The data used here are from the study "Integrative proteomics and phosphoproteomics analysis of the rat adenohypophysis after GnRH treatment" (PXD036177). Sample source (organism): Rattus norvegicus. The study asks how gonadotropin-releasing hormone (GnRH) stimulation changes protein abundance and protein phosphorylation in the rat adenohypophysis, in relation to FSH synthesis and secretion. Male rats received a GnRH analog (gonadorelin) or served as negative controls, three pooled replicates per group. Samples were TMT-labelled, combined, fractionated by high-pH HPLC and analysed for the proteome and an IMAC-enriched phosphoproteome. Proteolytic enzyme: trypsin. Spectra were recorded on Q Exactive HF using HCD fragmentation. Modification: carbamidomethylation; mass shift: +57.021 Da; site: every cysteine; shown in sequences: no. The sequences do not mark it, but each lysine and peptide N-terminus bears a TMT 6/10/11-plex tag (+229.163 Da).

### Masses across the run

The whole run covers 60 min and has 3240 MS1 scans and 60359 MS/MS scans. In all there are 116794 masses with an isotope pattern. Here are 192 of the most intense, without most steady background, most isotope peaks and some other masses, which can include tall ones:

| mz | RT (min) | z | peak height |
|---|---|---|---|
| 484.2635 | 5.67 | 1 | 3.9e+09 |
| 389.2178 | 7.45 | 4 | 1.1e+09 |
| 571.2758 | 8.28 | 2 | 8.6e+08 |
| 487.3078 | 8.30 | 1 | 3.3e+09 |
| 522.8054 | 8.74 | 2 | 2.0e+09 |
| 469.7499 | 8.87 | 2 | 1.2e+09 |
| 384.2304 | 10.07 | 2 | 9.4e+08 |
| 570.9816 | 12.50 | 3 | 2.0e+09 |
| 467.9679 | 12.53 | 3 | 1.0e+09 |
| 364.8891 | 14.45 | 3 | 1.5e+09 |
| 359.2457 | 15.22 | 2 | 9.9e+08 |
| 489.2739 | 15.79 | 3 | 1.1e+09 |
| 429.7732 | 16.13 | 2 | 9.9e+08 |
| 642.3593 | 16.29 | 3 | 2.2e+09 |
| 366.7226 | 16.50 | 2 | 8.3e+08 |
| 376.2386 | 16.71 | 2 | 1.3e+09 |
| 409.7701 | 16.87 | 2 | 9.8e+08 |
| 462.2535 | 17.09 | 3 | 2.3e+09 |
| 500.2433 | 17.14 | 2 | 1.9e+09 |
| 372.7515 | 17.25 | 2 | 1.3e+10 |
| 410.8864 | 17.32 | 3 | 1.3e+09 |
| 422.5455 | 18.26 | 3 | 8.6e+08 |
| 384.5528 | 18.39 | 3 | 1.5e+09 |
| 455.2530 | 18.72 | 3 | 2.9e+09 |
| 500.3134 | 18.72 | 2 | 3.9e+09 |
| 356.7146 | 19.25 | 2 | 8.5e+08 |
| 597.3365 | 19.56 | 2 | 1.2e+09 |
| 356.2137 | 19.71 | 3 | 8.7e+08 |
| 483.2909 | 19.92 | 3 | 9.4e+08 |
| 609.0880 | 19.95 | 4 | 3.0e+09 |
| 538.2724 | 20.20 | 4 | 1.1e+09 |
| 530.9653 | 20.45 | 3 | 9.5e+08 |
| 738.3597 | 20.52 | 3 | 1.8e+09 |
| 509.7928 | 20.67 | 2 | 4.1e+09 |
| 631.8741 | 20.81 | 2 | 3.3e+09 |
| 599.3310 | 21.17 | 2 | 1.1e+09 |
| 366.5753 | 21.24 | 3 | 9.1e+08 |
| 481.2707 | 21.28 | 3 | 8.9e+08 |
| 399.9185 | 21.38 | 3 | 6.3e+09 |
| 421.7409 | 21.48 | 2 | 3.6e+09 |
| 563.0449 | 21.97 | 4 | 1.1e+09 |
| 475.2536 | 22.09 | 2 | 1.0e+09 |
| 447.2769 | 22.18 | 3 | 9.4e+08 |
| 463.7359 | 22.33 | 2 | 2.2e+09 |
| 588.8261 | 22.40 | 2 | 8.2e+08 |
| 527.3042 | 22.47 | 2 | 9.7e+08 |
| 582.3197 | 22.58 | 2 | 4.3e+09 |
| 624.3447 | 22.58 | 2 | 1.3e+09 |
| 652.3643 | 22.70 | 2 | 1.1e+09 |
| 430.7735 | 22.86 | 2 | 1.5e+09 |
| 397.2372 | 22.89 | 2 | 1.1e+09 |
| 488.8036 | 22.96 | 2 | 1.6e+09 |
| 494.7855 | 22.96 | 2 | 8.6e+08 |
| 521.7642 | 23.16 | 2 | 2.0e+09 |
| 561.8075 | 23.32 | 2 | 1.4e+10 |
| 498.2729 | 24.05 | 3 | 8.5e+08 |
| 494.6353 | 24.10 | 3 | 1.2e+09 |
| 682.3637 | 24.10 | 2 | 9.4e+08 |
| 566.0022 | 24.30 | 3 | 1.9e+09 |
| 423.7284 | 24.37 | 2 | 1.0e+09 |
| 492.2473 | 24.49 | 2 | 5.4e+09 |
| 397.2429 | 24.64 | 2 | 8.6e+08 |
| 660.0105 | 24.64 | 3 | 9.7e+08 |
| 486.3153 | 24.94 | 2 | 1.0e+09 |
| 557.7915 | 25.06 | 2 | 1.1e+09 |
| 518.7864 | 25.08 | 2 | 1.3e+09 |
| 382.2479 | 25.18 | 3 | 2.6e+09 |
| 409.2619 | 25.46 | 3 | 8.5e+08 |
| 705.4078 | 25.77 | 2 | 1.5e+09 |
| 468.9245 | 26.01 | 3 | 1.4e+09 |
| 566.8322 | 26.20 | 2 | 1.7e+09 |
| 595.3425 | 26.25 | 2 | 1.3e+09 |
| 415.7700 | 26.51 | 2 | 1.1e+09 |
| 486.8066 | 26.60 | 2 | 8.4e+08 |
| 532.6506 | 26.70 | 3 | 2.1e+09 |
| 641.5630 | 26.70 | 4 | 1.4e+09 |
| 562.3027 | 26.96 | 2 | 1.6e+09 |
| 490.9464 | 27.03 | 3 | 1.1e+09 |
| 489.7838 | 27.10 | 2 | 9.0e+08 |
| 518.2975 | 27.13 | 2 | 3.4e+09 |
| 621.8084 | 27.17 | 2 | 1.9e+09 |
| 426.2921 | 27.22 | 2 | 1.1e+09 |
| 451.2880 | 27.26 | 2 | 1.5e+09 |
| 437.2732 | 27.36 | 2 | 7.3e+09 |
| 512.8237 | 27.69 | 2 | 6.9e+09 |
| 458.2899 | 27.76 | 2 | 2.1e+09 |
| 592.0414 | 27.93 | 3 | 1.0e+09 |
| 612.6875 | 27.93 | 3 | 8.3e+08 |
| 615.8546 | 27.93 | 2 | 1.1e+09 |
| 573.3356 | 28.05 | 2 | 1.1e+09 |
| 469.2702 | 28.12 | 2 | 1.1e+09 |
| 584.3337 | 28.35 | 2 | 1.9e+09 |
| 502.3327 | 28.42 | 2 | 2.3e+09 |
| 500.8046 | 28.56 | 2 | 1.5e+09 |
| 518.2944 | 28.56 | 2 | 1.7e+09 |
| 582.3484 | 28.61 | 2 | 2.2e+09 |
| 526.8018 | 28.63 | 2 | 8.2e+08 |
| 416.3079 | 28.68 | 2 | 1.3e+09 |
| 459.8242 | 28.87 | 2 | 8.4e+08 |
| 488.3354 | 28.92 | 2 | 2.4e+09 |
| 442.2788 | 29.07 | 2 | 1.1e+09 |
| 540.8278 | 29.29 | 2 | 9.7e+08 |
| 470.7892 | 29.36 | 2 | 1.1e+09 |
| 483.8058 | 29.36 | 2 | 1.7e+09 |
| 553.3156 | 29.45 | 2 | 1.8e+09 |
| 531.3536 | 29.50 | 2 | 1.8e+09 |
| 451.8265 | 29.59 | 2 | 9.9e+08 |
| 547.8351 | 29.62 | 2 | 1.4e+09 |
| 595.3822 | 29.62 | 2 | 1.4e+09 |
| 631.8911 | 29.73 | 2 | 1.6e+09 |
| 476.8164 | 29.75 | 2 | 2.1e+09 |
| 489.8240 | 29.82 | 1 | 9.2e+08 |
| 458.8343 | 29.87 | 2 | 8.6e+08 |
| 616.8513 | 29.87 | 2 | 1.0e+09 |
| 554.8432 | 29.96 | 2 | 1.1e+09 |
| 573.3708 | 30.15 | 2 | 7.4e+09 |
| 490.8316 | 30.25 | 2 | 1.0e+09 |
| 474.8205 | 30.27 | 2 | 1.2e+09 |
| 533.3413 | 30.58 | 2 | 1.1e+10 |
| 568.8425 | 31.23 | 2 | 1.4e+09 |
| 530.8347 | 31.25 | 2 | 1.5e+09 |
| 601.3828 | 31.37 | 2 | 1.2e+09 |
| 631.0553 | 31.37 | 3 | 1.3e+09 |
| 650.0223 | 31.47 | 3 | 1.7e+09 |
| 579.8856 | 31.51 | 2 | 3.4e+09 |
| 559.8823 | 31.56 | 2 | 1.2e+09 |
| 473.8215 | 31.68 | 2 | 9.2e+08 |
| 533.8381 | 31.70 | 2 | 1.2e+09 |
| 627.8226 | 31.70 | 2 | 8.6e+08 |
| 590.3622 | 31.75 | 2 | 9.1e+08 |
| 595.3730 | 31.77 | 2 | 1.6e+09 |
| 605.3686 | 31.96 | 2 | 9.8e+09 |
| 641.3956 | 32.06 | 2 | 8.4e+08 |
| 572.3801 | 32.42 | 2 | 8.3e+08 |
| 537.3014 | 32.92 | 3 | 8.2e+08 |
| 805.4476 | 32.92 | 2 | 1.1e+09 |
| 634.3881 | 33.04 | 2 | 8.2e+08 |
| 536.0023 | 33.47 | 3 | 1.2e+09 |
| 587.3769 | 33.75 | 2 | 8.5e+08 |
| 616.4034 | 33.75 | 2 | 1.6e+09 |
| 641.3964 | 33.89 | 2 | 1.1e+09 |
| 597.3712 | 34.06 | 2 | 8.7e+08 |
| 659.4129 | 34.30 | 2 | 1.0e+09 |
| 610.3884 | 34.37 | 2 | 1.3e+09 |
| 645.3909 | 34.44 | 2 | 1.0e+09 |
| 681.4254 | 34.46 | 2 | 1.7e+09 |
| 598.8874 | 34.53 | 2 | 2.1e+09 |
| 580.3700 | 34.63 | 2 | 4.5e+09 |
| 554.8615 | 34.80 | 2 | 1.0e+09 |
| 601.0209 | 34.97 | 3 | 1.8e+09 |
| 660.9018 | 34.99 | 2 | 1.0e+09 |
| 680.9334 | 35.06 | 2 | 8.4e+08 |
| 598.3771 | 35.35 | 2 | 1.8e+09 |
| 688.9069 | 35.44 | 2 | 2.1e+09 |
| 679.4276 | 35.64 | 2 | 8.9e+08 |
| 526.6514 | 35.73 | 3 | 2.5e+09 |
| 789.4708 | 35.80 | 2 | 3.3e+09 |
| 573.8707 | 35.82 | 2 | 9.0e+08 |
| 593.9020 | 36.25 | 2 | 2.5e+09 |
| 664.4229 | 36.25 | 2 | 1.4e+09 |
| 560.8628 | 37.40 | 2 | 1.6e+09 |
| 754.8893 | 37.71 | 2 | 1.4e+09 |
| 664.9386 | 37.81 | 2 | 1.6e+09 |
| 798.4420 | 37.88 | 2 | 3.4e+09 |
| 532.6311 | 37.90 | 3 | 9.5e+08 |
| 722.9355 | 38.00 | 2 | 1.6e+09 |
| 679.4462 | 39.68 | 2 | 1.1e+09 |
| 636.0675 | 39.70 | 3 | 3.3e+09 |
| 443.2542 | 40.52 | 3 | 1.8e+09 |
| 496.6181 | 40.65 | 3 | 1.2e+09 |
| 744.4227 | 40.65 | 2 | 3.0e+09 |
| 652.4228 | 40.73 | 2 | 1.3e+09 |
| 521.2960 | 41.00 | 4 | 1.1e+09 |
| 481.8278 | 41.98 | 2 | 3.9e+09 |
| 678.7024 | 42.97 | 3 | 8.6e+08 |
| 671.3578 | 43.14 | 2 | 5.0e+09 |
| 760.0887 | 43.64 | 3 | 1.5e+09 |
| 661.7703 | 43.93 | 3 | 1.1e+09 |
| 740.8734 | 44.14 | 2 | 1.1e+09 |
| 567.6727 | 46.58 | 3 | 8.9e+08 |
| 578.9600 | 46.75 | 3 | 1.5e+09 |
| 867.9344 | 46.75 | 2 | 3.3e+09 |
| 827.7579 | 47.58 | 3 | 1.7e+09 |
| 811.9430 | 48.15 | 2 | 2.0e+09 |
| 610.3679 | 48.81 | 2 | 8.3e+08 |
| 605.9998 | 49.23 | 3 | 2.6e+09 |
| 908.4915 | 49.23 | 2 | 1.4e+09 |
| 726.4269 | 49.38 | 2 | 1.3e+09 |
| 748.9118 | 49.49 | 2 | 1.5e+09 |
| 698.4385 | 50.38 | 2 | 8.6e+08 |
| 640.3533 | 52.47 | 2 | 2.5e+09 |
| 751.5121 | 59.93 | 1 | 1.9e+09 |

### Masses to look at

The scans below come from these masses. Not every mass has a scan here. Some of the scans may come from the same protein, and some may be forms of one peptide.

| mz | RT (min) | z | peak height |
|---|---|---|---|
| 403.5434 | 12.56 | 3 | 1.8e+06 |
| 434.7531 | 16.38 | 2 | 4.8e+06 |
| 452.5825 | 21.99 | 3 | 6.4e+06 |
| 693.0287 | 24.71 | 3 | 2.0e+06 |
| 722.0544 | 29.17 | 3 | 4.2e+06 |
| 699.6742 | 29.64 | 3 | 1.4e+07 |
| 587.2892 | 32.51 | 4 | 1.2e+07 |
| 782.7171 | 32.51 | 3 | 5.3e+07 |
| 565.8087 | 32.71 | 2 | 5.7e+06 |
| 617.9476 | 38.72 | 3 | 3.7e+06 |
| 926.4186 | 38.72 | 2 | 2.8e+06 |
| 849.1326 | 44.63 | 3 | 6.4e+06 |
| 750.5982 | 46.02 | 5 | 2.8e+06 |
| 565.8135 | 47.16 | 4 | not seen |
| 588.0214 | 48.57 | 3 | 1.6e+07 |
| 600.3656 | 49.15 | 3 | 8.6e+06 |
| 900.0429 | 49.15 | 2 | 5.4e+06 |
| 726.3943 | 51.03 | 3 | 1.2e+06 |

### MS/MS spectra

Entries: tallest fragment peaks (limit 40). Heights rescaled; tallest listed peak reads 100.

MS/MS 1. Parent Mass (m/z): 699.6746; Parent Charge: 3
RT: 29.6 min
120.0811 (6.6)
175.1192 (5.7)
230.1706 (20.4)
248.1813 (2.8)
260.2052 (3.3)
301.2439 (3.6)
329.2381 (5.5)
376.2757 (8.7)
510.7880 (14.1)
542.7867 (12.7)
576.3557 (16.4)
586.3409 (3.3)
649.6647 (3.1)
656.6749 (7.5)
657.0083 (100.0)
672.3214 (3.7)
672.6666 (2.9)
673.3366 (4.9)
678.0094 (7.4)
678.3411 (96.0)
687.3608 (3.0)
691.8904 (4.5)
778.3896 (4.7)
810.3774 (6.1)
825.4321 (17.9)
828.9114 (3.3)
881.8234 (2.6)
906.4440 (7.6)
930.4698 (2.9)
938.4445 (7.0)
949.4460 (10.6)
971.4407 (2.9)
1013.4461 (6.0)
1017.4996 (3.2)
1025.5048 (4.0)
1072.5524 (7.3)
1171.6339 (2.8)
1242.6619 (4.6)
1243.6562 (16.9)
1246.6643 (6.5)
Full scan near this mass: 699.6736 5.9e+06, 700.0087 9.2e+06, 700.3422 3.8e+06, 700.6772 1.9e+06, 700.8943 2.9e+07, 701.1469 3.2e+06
Matched peaks:
imm F	120.0811
y1	175.1192
whole tag	230.1706
y6-64(2+)	510.7880
y6(2+)	542.7867
prec-64(3+)	678.3411
y11(2+)	810.3774
b7-64	949.4460
b7	1013.4461
Possible sequences:
1. M[Oxidation]TGSEFDFEEM[Oxidation]KR 90%

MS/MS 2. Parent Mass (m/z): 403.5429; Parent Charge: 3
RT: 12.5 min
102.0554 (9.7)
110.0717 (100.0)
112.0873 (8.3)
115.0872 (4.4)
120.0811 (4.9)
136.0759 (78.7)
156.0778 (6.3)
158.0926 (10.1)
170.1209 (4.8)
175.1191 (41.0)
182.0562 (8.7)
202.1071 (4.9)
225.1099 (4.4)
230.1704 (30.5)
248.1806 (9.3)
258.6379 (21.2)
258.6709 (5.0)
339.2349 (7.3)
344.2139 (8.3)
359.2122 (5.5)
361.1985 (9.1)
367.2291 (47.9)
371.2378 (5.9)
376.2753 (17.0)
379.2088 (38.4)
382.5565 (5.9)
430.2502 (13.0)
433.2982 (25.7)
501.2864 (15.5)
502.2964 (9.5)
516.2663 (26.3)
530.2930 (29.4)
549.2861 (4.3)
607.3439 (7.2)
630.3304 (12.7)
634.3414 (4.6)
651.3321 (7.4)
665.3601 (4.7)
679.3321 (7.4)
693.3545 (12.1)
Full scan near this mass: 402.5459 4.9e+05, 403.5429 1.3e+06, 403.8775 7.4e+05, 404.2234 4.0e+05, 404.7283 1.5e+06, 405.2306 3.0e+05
Matched peaks:
imm H	110.0717
imm R-17	112.0873
imm F	120.0811
imm Y	136.0759
y1-17	158.0926
y1	175.1191
whole tag	230.1704
y4(2+)	258.6379
a1	339.2349
y3-18	361.1985
b1	367.2291
y3	379.2088
a2	502.2964
y4	516.2663
b2	530.2930
a3	665.3601
y5	679.3321
b3	693.3545
Possible sequences:
1. HYYHGFR 99%

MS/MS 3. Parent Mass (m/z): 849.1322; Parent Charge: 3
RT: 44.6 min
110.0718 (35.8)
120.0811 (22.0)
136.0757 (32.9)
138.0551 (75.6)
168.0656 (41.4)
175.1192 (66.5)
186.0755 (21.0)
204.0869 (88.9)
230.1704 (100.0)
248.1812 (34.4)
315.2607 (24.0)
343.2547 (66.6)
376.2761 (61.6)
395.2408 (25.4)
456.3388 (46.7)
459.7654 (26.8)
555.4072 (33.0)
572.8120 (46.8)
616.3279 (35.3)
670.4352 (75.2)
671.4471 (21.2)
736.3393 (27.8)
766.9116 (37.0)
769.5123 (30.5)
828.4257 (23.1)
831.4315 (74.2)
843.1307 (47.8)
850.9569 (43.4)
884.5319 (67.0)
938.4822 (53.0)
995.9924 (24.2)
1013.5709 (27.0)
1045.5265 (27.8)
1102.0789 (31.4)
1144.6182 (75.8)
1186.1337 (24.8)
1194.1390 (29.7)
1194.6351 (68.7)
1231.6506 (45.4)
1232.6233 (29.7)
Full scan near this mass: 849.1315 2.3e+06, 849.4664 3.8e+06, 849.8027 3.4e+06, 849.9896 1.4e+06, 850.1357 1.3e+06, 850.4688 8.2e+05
Matched peaks:
y1	175.1192
whole tag	230.1704
a1	315.2607
b1	343.2547
y4(2+)	395.2408
b2	456.3388
y5(2+)	459.7654
b3	555.4072
y7(2+)	572.8120
y8(2+)	616.3279
b4	670.4352
y11(2+)	766.9116
y12(2+)	831.4315
prec-18(3+)	843.1307
b6	884.5319
y14(2+)	938.4822
y15(2+)	995.9924
b7	1013.5709
y16(2+)	1045.5265
y17(2+)	1102.0789
y7	1144.6182
b17(2+)	1186.1337
y8	1231.6506
Possible sequences:
1. LLVDVDESTLSPEEQKER 99%

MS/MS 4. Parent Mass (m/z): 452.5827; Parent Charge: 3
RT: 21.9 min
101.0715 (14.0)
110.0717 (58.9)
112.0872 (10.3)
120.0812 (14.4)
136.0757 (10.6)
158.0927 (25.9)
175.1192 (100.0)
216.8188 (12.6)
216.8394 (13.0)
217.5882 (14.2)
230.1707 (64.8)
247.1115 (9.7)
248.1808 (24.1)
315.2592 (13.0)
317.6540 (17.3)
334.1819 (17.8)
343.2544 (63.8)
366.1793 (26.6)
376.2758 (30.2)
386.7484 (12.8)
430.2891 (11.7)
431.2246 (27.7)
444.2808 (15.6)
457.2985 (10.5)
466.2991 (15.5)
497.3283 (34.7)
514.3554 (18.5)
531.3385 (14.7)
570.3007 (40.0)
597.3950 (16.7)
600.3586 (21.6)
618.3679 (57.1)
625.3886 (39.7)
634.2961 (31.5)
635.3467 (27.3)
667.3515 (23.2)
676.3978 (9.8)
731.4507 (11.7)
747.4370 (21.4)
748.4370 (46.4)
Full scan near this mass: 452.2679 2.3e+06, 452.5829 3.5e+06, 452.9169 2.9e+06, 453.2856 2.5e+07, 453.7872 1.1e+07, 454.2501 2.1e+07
Matched peaks:
imm Q	101.0715
imm R-17	112.0872
y1-17	158.0927
y1	175.1192
whole tag	230.1707
a1	315.2592
y6(2+)	317.6540
y7-64(2+)	334.1819
b1	343.2544
y7(2+)	366.1793
b3	497.3283
y6-64	570.3007
a4	597.3950
b4	625.3886
y6	634.2961
y7-64	667.3515
Possible sequences:
1. LPGQPPASM[Oxidation]GR 99%

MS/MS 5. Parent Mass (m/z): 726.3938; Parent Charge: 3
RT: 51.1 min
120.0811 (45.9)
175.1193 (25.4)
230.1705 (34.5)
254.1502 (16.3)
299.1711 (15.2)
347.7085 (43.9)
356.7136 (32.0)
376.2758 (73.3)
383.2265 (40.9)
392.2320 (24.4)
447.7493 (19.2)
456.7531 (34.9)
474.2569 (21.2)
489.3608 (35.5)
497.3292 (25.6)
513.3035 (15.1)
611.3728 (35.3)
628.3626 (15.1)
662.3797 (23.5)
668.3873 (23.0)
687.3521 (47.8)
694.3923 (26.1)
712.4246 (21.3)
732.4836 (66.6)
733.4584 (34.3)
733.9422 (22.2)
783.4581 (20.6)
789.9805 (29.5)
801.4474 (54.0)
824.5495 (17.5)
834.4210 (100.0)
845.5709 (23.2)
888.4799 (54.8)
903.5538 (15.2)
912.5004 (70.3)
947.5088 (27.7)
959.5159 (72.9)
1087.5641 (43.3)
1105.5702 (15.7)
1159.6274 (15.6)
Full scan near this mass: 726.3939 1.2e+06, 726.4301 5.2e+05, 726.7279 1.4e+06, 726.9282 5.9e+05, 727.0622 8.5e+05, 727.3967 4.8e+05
Matched peaks:
imm F	120.0811
y1	175.1193
whole tag	230.1705
b4	687.3521
y7	801.4474
b5	834.4210
y8	888.4799
b6	947.5088
y9	959.5159
b8-18	1087.5641
b8	1105.5702
y11	1159.6274
Possible sequences:
1. QVDDFLASIASPSTEVLR 99%
Likely interfering peptide: APVNTAELANLLIQQNHIGSVIK (4+), giving y1 376.2758, y2 489.3608, b3 497.3292, b4 611.3728, b5 712.4246, y5 732.4836, b6 783.4581, y6 845.5709, b7 912.5004

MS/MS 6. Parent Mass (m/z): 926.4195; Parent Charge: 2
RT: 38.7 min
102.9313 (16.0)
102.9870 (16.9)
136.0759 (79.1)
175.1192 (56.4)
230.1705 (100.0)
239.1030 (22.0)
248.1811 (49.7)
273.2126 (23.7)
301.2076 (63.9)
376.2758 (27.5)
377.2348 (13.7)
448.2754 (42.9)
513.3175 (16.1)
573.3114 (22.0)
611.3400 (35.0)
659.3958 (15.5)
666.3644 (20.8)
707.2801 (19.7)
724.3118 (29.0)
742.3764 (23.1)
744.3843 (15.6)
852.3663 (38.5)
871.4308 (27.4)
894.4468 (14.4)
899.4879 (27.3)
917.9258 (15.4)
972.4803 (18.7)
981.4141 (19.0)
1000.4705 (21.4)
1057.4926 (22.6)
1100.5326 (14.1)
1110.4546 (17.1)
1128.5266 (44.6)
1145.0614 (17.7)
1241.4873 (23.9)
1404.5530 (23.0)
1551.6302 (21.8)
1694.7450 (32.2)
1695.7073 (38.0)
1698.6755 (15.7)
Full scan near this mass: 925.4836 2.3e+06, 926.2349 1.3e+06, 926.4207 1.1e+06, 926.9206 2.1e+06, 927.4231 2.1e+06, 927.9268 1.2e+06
Matched peaks:
imm Y	136.0759
y1	175.1192
whole tag	230.1705
a1	273.2126
b1	301.2076
b2	448.2754
b3	611.3400
y5-17	707.2801
y5	724.3118
b4	742.3764
y7	852.3663
b5	871.4308
y8	981.4141
b6	1000.4705
b7	1057.4926
a8	1100.5326
y9	1110.4546
b8	1128.5266
y10	1241.4873
y11	1404.5530
y12	1551.6302
Possible sequences:
1. AFYMEEGAPYCER 99%

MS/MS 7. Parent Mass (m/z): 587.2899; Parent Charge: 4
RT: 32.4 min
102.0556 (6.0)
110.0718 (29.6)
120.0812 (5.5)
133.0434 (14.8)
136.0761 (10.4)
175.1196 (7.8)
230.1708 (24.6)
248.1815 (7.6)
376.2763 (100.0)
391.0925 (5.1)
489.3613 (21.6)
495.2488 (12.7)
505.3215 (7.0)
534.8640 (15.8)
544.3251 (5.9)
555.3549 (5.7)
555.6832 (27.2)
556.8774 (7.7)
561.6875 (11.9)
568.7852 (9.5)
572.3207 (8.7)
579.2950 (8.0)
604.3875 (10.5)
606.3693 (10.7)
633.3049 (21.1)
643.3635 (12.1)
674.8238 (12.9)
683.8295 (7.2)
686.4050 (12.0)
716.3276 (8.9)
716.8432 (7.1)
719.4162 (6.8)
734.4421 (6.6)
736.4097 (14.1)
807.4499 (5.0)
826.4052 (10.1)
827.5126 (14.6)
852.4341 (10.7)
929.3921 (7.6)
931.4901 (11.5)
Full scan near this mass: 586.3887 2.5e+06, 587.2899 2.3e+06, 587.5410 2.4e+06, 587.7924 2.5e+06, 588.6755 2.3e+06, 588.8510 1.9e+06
Matched peaks:
imm E	102.0556
imm H	110.0718
imm F	120.0812
imm C(cam)	133.0434
imm Y	136.0761
whole tag	230.1708
y1	376.2763
internal CDD	391.0925
y2	489.3613
b7(2+)	495.2488
b8(2+)	568.7852
b3	579.2950
y3	604.3875
b9(2+)	633.3049
b10-18(2+)	674.8238
b10(2+)	683.8295
y4	719.4162
b6	852.4341
b14(2+)	929.3921
Possible sequences:
1. AYDATTHFETTCDDIK 99%

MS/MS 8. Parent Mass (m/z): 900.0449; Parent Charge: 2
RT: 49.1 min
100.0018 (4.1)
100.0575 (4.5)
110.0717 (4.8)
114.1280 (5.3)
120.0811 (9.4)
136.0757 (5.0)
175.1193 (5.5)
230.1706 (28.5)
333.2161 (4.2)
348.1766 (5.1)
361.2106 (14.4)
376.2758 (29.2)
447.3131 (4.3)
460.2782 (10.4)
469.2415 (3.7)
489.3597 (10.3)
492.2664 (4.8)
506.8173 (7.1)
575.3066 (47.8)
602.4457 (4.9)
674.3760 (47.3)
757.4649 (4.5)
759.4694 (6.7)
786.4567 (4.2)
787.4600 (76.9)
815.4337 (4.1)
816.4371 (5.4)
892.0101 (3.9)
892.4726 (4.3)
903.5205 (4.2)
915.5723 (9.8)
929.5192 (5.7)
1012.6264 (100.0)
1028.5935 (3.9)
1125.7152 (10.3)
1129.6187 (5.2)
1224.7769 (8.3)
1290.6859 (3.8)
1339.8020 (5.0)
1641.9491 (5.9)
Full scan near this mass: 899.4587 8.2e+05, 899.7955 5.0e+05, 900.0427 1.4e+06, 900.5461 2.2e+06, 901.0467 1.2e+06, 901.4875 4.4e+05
Matched peaks:
whole tag	230.1706
a1	333.2161
b1	361.2106
y1	376.2758
b2	460.2782
y2	489.3597
y7(2+)	506.8173
b3	575.3066
y3	602.4457
b4	674.3760
a5	759.4694
b5	787.4600
y6	915.5723
y7	1012.6264
y8	1125.7152
y9	1224.7769
y10	1339.8020
Possible sequences:
1. MVDVIPPSEILK 99%

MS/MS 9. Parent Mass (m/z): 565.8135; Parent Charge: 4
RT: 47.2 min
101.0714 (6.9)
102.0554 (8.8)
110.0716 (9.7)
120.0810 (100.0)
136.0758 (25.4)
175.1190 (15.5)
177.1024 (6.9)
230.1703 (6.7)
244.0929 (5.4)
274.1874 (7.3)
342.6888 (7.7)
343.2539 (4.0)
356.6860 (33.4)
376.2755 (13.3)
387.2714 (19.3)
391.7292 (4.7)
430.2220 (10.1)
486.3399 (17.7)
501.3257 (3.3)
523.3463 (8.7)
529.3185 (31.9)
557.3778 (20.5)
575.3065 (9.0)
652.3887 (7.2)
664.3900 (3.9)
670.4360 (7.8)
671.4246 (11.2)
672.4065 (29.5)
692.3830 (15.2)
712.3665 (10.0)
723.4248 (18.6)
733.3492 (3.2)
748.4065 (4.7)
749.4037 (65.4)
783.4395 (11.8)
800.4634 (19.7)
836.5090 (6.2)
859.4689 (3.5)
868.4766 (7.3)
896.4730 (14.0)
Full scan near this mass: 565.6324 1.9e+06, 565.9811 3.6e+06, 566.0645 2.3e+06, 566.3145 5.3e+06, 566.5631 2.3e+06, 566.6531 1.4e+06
Against scan 3, the neutral mass is about 285.15 Da lighter. The peaks in common include scan 3's b1 and b4. Moved by the same mass: that scan's y7 to 859.4689 (y5 here).
Matched peaks:
imm Q	101.0714
imm E	102.0554
whole tag	230.1703
b1	343.2539
y1	376.2755
b4	670.4360
y5	859.4689
Possible sequences:
1. LLVDVDESTLSPEEQK 90%

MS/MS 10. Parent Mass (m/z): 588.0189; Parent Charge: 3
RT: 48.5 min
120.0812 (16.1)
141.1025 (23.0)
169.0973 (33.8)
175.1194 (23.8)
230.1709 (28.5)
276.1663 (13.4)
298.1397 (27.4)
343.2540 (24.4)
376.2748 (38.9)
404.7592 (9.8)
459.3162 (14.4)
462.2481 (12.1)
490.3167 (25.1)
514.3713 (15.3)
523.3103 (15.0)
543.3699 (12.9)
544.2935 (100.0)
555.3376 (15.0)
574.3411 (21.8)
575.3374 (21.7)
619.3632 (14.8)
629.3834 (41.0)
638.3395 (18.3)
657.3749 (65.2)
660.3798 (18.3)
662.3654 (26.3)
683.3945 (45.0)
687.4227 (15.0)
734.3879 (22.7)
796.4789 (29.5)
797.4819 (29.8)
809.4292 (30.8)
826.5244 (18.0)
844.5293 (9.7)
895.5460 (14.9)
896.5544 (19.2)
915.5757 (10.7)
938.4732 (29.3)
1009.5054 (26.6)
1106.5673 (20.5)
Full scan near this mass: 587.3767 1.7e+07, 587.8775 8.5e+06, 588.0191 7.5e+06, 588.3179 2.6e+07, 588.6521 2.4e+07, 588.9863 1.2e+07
Matched peaks:
whole tag	230.1709
b1	343.2540
y1	376.2748
y2	490.3167
b3	543.3699
y3	619.3632
y4	734.3879
b6-18	826.5244
b6	844.5293
b7	915.5757
y8	1106.5673
Possible sequences:
1. LISLTSALDENK 99%
Likely interfering peptide: GEAGIPAEFSIWTR (3+), giving y1 175.1194, y2 276.1663, y3 462.2481, b4 544.2935, b5 657.3749, y5 662.3654, y6 809.4292, y7 938.4732, y8 1009.5054

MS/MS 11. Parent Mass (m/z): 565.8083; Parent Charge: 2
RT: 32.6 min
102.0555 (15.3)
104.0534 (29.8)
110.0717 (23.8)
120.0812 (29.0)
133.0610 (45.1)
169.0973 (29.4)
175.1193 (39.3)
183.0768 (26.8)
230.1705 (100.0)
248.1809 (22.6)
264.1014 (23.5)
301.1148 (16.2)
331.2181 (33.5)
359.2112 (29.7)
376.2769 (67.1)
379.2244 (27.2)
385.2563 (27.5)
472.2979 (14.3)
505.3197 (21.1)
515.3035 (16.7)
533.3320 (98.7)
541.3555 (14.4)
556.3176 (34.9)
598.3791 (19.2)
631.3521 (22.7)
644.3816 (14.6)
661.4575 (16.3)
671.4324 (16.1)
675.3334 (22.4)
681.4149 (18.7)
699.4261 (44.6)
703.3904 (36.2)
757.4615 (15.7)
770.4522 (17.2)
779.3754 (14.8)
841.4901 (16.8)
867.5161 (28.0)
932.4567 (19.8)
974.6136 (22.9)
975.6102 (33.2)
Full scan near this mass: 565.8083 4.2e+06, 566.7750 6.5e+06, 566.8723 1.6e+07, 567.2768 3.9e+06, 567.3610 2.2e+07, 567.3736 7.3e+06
Matched peaks:
imm M	104.0534
y1	133.0610
whole tag	230.1705
y2	264.1014
b1	331.2181
b3	541.3555
b4	598.3791
a5	671.4324
b5-18	681.4149
b5	699.4261
b7	867.5161
Possible sequences:
1. TPIGTPAMN 99%

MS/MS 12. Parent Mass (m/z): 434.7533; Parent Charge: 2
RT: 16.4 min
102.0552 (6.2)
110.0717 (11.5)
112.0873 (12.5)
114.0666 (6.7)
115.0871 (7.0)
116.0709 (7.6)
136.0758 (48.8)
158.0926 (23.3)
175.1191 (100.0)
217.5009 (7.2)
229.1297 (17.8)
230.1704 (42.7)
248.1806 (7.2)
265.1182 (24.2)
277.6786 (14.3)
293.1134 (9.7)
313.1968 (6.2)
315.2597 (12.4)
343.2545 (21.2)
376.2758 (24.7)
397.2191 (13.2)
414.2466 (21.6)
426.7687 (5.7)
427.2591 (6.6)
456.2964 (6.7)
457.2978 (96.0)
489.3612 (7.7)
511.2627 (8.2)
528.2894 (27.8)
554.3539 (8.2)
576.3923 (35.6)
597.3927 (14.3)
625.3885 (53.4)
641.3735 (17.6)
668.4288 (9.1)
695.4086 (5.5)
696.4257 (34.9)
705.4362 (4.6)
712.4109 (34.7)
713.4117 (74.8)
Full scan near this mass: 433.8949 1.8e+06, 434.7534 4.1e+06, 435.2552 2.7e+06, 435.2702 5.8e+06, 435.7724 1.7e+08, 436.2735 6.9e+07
Matched peaks: no assignments
Possible sequences: none found

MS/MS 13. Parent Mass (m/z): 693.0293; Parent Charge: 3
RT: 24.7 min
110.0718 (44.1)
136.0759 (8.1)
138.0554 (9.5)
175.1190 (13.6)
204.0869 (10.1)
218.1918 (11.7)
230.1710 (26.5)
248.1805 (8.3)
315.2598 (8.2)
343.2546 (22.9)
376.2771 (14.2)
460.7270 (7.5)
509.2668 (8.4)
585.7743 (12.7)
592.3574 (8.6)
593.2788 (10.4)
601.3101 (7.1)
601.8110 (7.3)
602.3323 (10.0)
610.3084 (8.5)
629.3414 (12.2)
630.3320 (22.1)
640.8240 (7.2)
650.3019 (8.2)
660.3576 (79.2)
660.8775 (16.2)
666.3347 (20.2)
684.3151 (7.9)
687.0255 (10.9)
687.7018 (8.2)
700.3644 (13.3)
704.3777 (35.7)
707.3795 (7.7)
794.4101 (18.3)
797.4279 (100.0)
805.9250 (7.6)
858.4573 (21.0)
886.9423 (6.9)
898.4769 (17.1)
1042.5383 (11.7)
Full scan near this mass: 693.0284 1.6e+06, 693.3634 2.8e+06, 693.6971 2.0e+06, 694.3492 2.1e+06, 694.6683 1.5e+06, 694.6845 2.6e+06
Matched peaks:
imm H	110.0718
y1	175.1190
whole tag	230.1710
a1	315.2598
b1	343.2546
y11-18(2+)	509.2668
y13-18(2+)	601.3101
y13-18(2+) 13C	601.8110
y13(2+)	610.3084
y7	629.3414
b9(2+)	640.8240
b3	660.3576
prec-18(3+)	687.0255
y8	700.3644
y9	797.4279
b5	858.4573
y10	898.4769
b7	1042.5383
Possible sequences:
1. IW[Oxidation]DPTPSHTPAGAATPGR 75%

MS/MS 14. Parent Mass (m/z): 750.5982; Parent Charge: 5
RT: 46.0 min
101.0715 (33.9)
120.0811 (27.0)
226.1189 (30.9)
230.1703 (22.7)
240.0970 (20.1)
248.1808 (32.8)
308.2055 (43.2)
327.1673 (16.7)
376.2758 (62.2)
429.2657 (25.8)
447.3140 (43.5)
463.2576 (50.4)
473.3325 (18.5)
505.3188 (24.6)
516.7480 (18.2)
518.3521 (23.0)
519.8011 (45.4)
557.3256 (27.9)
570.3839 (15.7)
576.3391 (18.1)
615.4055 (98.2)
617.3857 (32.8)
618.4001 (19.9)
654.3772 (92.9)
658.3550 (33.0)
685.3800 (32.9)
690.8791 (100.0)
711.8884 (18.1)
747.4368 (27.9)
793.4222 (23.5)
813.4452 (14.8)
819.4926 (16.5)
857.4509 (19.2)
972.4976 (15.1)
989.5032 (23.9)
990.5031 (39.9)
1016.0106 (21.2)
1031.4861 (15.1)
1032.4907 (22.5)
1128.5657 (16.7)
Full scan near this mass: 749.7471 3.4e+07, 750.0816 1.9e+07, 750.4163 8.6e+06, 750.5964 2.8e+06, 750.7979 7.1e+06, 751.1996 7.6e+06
Matched peaks:
imm Q	101.0715
imm F	120.0811
internal PQ	226.1189
whole tag	230.1703
y1	376.2758
b7(2+)	463.2576
y2	473.3325
b8(2+)	519.8011
y3	570.3839
b9(2+)	576.3391
y9(2+)	654.3772
b4	658.3550
b11(2+)	690.8791
y10(2+)	711.8884
y11(2+)	793.4222
y12(2+)	857.4509
y14(2+)	972.4976
y15(2+)	1016.0106
y17(2+)	1128.5657
Possible sequences:
1. GYHAPVALLNDIPQSTEQYDPFAEHRPPK 99%

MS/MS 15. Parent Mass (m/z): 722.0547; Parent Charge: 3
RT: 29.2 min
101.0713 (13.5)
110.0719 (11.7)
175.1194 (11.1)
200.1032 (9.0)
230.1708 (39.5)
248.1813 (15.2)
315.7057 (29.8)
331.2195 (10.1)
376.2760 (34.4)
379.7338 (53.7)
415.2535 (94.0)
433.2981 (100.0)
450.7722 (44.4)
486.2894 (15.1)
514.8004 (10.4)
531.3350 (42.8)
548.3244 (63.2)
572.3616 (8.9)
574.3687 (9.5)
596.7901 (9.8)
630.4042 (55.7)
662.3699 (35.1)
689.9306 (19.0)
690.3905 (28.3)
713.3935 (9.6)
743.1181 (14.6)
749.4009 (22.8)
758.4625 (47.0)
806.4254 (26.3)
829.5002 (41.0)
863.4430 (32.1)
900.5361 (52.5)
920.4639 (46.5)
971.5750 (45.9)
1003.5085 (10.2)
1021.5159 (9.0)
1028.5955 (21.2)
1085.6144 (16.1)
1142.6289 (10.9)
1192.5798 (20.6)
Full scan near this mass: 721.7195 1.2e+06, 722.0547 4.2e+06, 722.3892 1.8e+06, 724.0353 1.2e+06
Matched peaks:
imm Q	101.0713
internal QA	200.1032
whole tag	230.1708
b1	331.2195
y1	376.2760
y2	433.2981
b3	531.3350
y3	548.3244
y12(2+)	596.7901
b4	630.4042
y4	662.3699
y5	749.4009
b5	758.4625
y6	806.4254
b6	829.5002
y7	863.4430
b7	900.5361
y8	920.4639
b8	971.5750
y9-18	1003.5085
y9	1021.5159
b9	1028.5955
b10	1085.6144
b11	1142.6289
y12	1192.5798
Possible sequences:
1. TSIVQAAAGGGTGGGSNN[Deamidated]GK at M+1 90%

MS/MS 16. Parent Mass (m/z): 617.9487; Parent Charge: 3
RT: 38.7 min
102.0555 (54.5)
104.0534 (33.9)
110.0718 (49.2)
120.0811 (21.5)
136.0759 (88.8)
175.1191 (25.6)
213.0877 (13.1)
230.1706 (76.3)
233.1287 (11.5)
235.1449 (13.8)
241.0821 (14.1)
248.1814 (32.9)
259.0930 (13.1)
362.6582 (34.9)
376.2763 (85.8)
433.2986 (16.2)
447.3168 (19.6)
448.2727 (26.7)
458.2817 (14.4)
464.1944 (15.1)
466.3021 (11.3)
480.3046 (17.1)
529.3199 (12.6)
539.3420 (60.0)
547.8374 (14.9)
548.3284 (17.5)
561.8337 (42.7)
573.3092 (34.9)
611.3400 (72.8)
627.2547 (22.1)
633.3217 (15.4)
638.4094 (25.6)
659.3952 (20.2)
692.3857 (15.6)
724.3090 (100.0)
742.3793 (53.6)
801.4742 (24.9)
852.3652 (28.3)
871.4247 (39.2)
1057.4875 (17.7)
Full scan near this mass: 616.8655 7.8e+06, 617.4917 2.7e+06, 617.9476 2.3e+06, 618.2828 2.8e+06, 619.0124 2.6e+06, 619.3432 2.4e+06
Same neutral mass as scan 6, in a different charge state and at about the same time. Recurring here: scan 6's b2, b3, b4, b5, b7, y1, y5 and y7.
Matched peaks:
imm E	102.0555
imm M	104.0534
imm F	120.0811
imm Y	136.0759
y1	175.1191
whole tag	230.1706
internal EE-18	241.0821
internal EE	259.0930
y5(2+)	362.6582
b2	448.2727
y3	464.1944
b3	611.3400
y4	627.2547
y5	724.3090
b4	742.3793
y7	852.3652
b5	871.4247
b7	1057.4875
Possible sequences:
1. AFYMEEGAPYCER 99%

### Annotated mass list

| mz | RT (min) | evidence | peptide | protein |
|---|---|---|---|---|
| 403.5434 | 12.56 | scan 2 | HYYHGFR | Letm1 |
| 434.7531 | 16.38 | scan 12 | unknown | - |
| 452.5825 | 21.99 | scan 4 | LPGQPPASM[Oxidation]GR | Gdi2 |
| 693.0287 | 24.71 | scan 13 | IW[Oxidation]DPTPSHTPAGAATPGR (uncertain) | Sf3b1, if the peptide is right |
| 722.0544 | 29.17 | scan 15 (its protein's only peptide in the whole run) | TSIVQAAAGGGTGGGSNN[Deamidated]GK at M+1 | Pdlim7 (rests on one peptide) |
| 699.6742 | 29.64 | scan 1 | M[Oxidation]TGSEFDFEEM[Oxidation]KR | Gdi2 |
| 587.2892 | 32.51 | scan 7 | AYDATTHFETTCDDIK | Gdi2 |
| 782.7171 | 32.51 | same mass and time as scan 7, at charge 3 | AYDATTHFETTCDDIK | Gdi2 |
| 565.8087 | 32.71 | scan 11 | TPIGTPAMN | Sf3b1 |
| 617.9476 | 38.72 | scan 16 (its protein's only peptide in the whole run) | AFYMEEGAPYCER | Pdlim7 (rests on one peptide) |
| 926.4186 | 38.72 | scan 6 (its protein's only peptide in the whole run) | AFYMEEGAPYCER | Pdlim7 (rests on one peptide) |
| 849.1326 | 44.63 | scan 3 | LLVDVDESTLSPEEQKER | Sf3b1 |
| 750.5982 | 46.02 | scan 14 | GYHAPVALLNDIPQSTEQYDPFAEHRPPK | Sf3b1 |
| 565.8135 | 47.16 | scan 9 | LLVDVDESTLSPEEQK | Sf3b1 |
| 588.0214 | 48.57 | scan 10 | LISLTSALDENK | Letm1 |
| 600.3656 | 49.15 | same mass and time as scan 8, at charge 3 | MVDVIPPSEILK | Letm1 |
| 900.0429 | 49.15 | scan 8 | MVDVIPPSEILK | Letm1 |
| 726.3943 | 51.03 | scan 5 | QVDDFLASIASPSTEVLR | Ppip5k2 |

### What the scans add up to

- Scans 1, 4 and 7: 3 peptides of Rab GDP dissociation inhibitor beta (Gdi2, P50399). These scans cover residues 58-68, 403-418 and 424-436 of its 445 residues.
- Scans 2, 8 and 10: 3 peptides of Mitochondrial proton/calcium exchanger protein (Letm1, Q5XIN6). These scans cover residues 162-168, 514-525 and 668-679 of its 739 residues.
- Scans 3, 9, 11 and 14: 4 peptides of Splicing factor 3B subunit 1 (Sf3b1, G3V7T6). These scans cover residues 83-111, 358-366 and 478-495 of its 1304 residues. Scan 13 may belong here too.
- Scans 6, 15 and 16: 2 peptides of PDZ and LIM domain protein 7 (Pdlim7, Q9Z1Z9). These scans cover residues 259-278 and 378-390 of its 457 residues.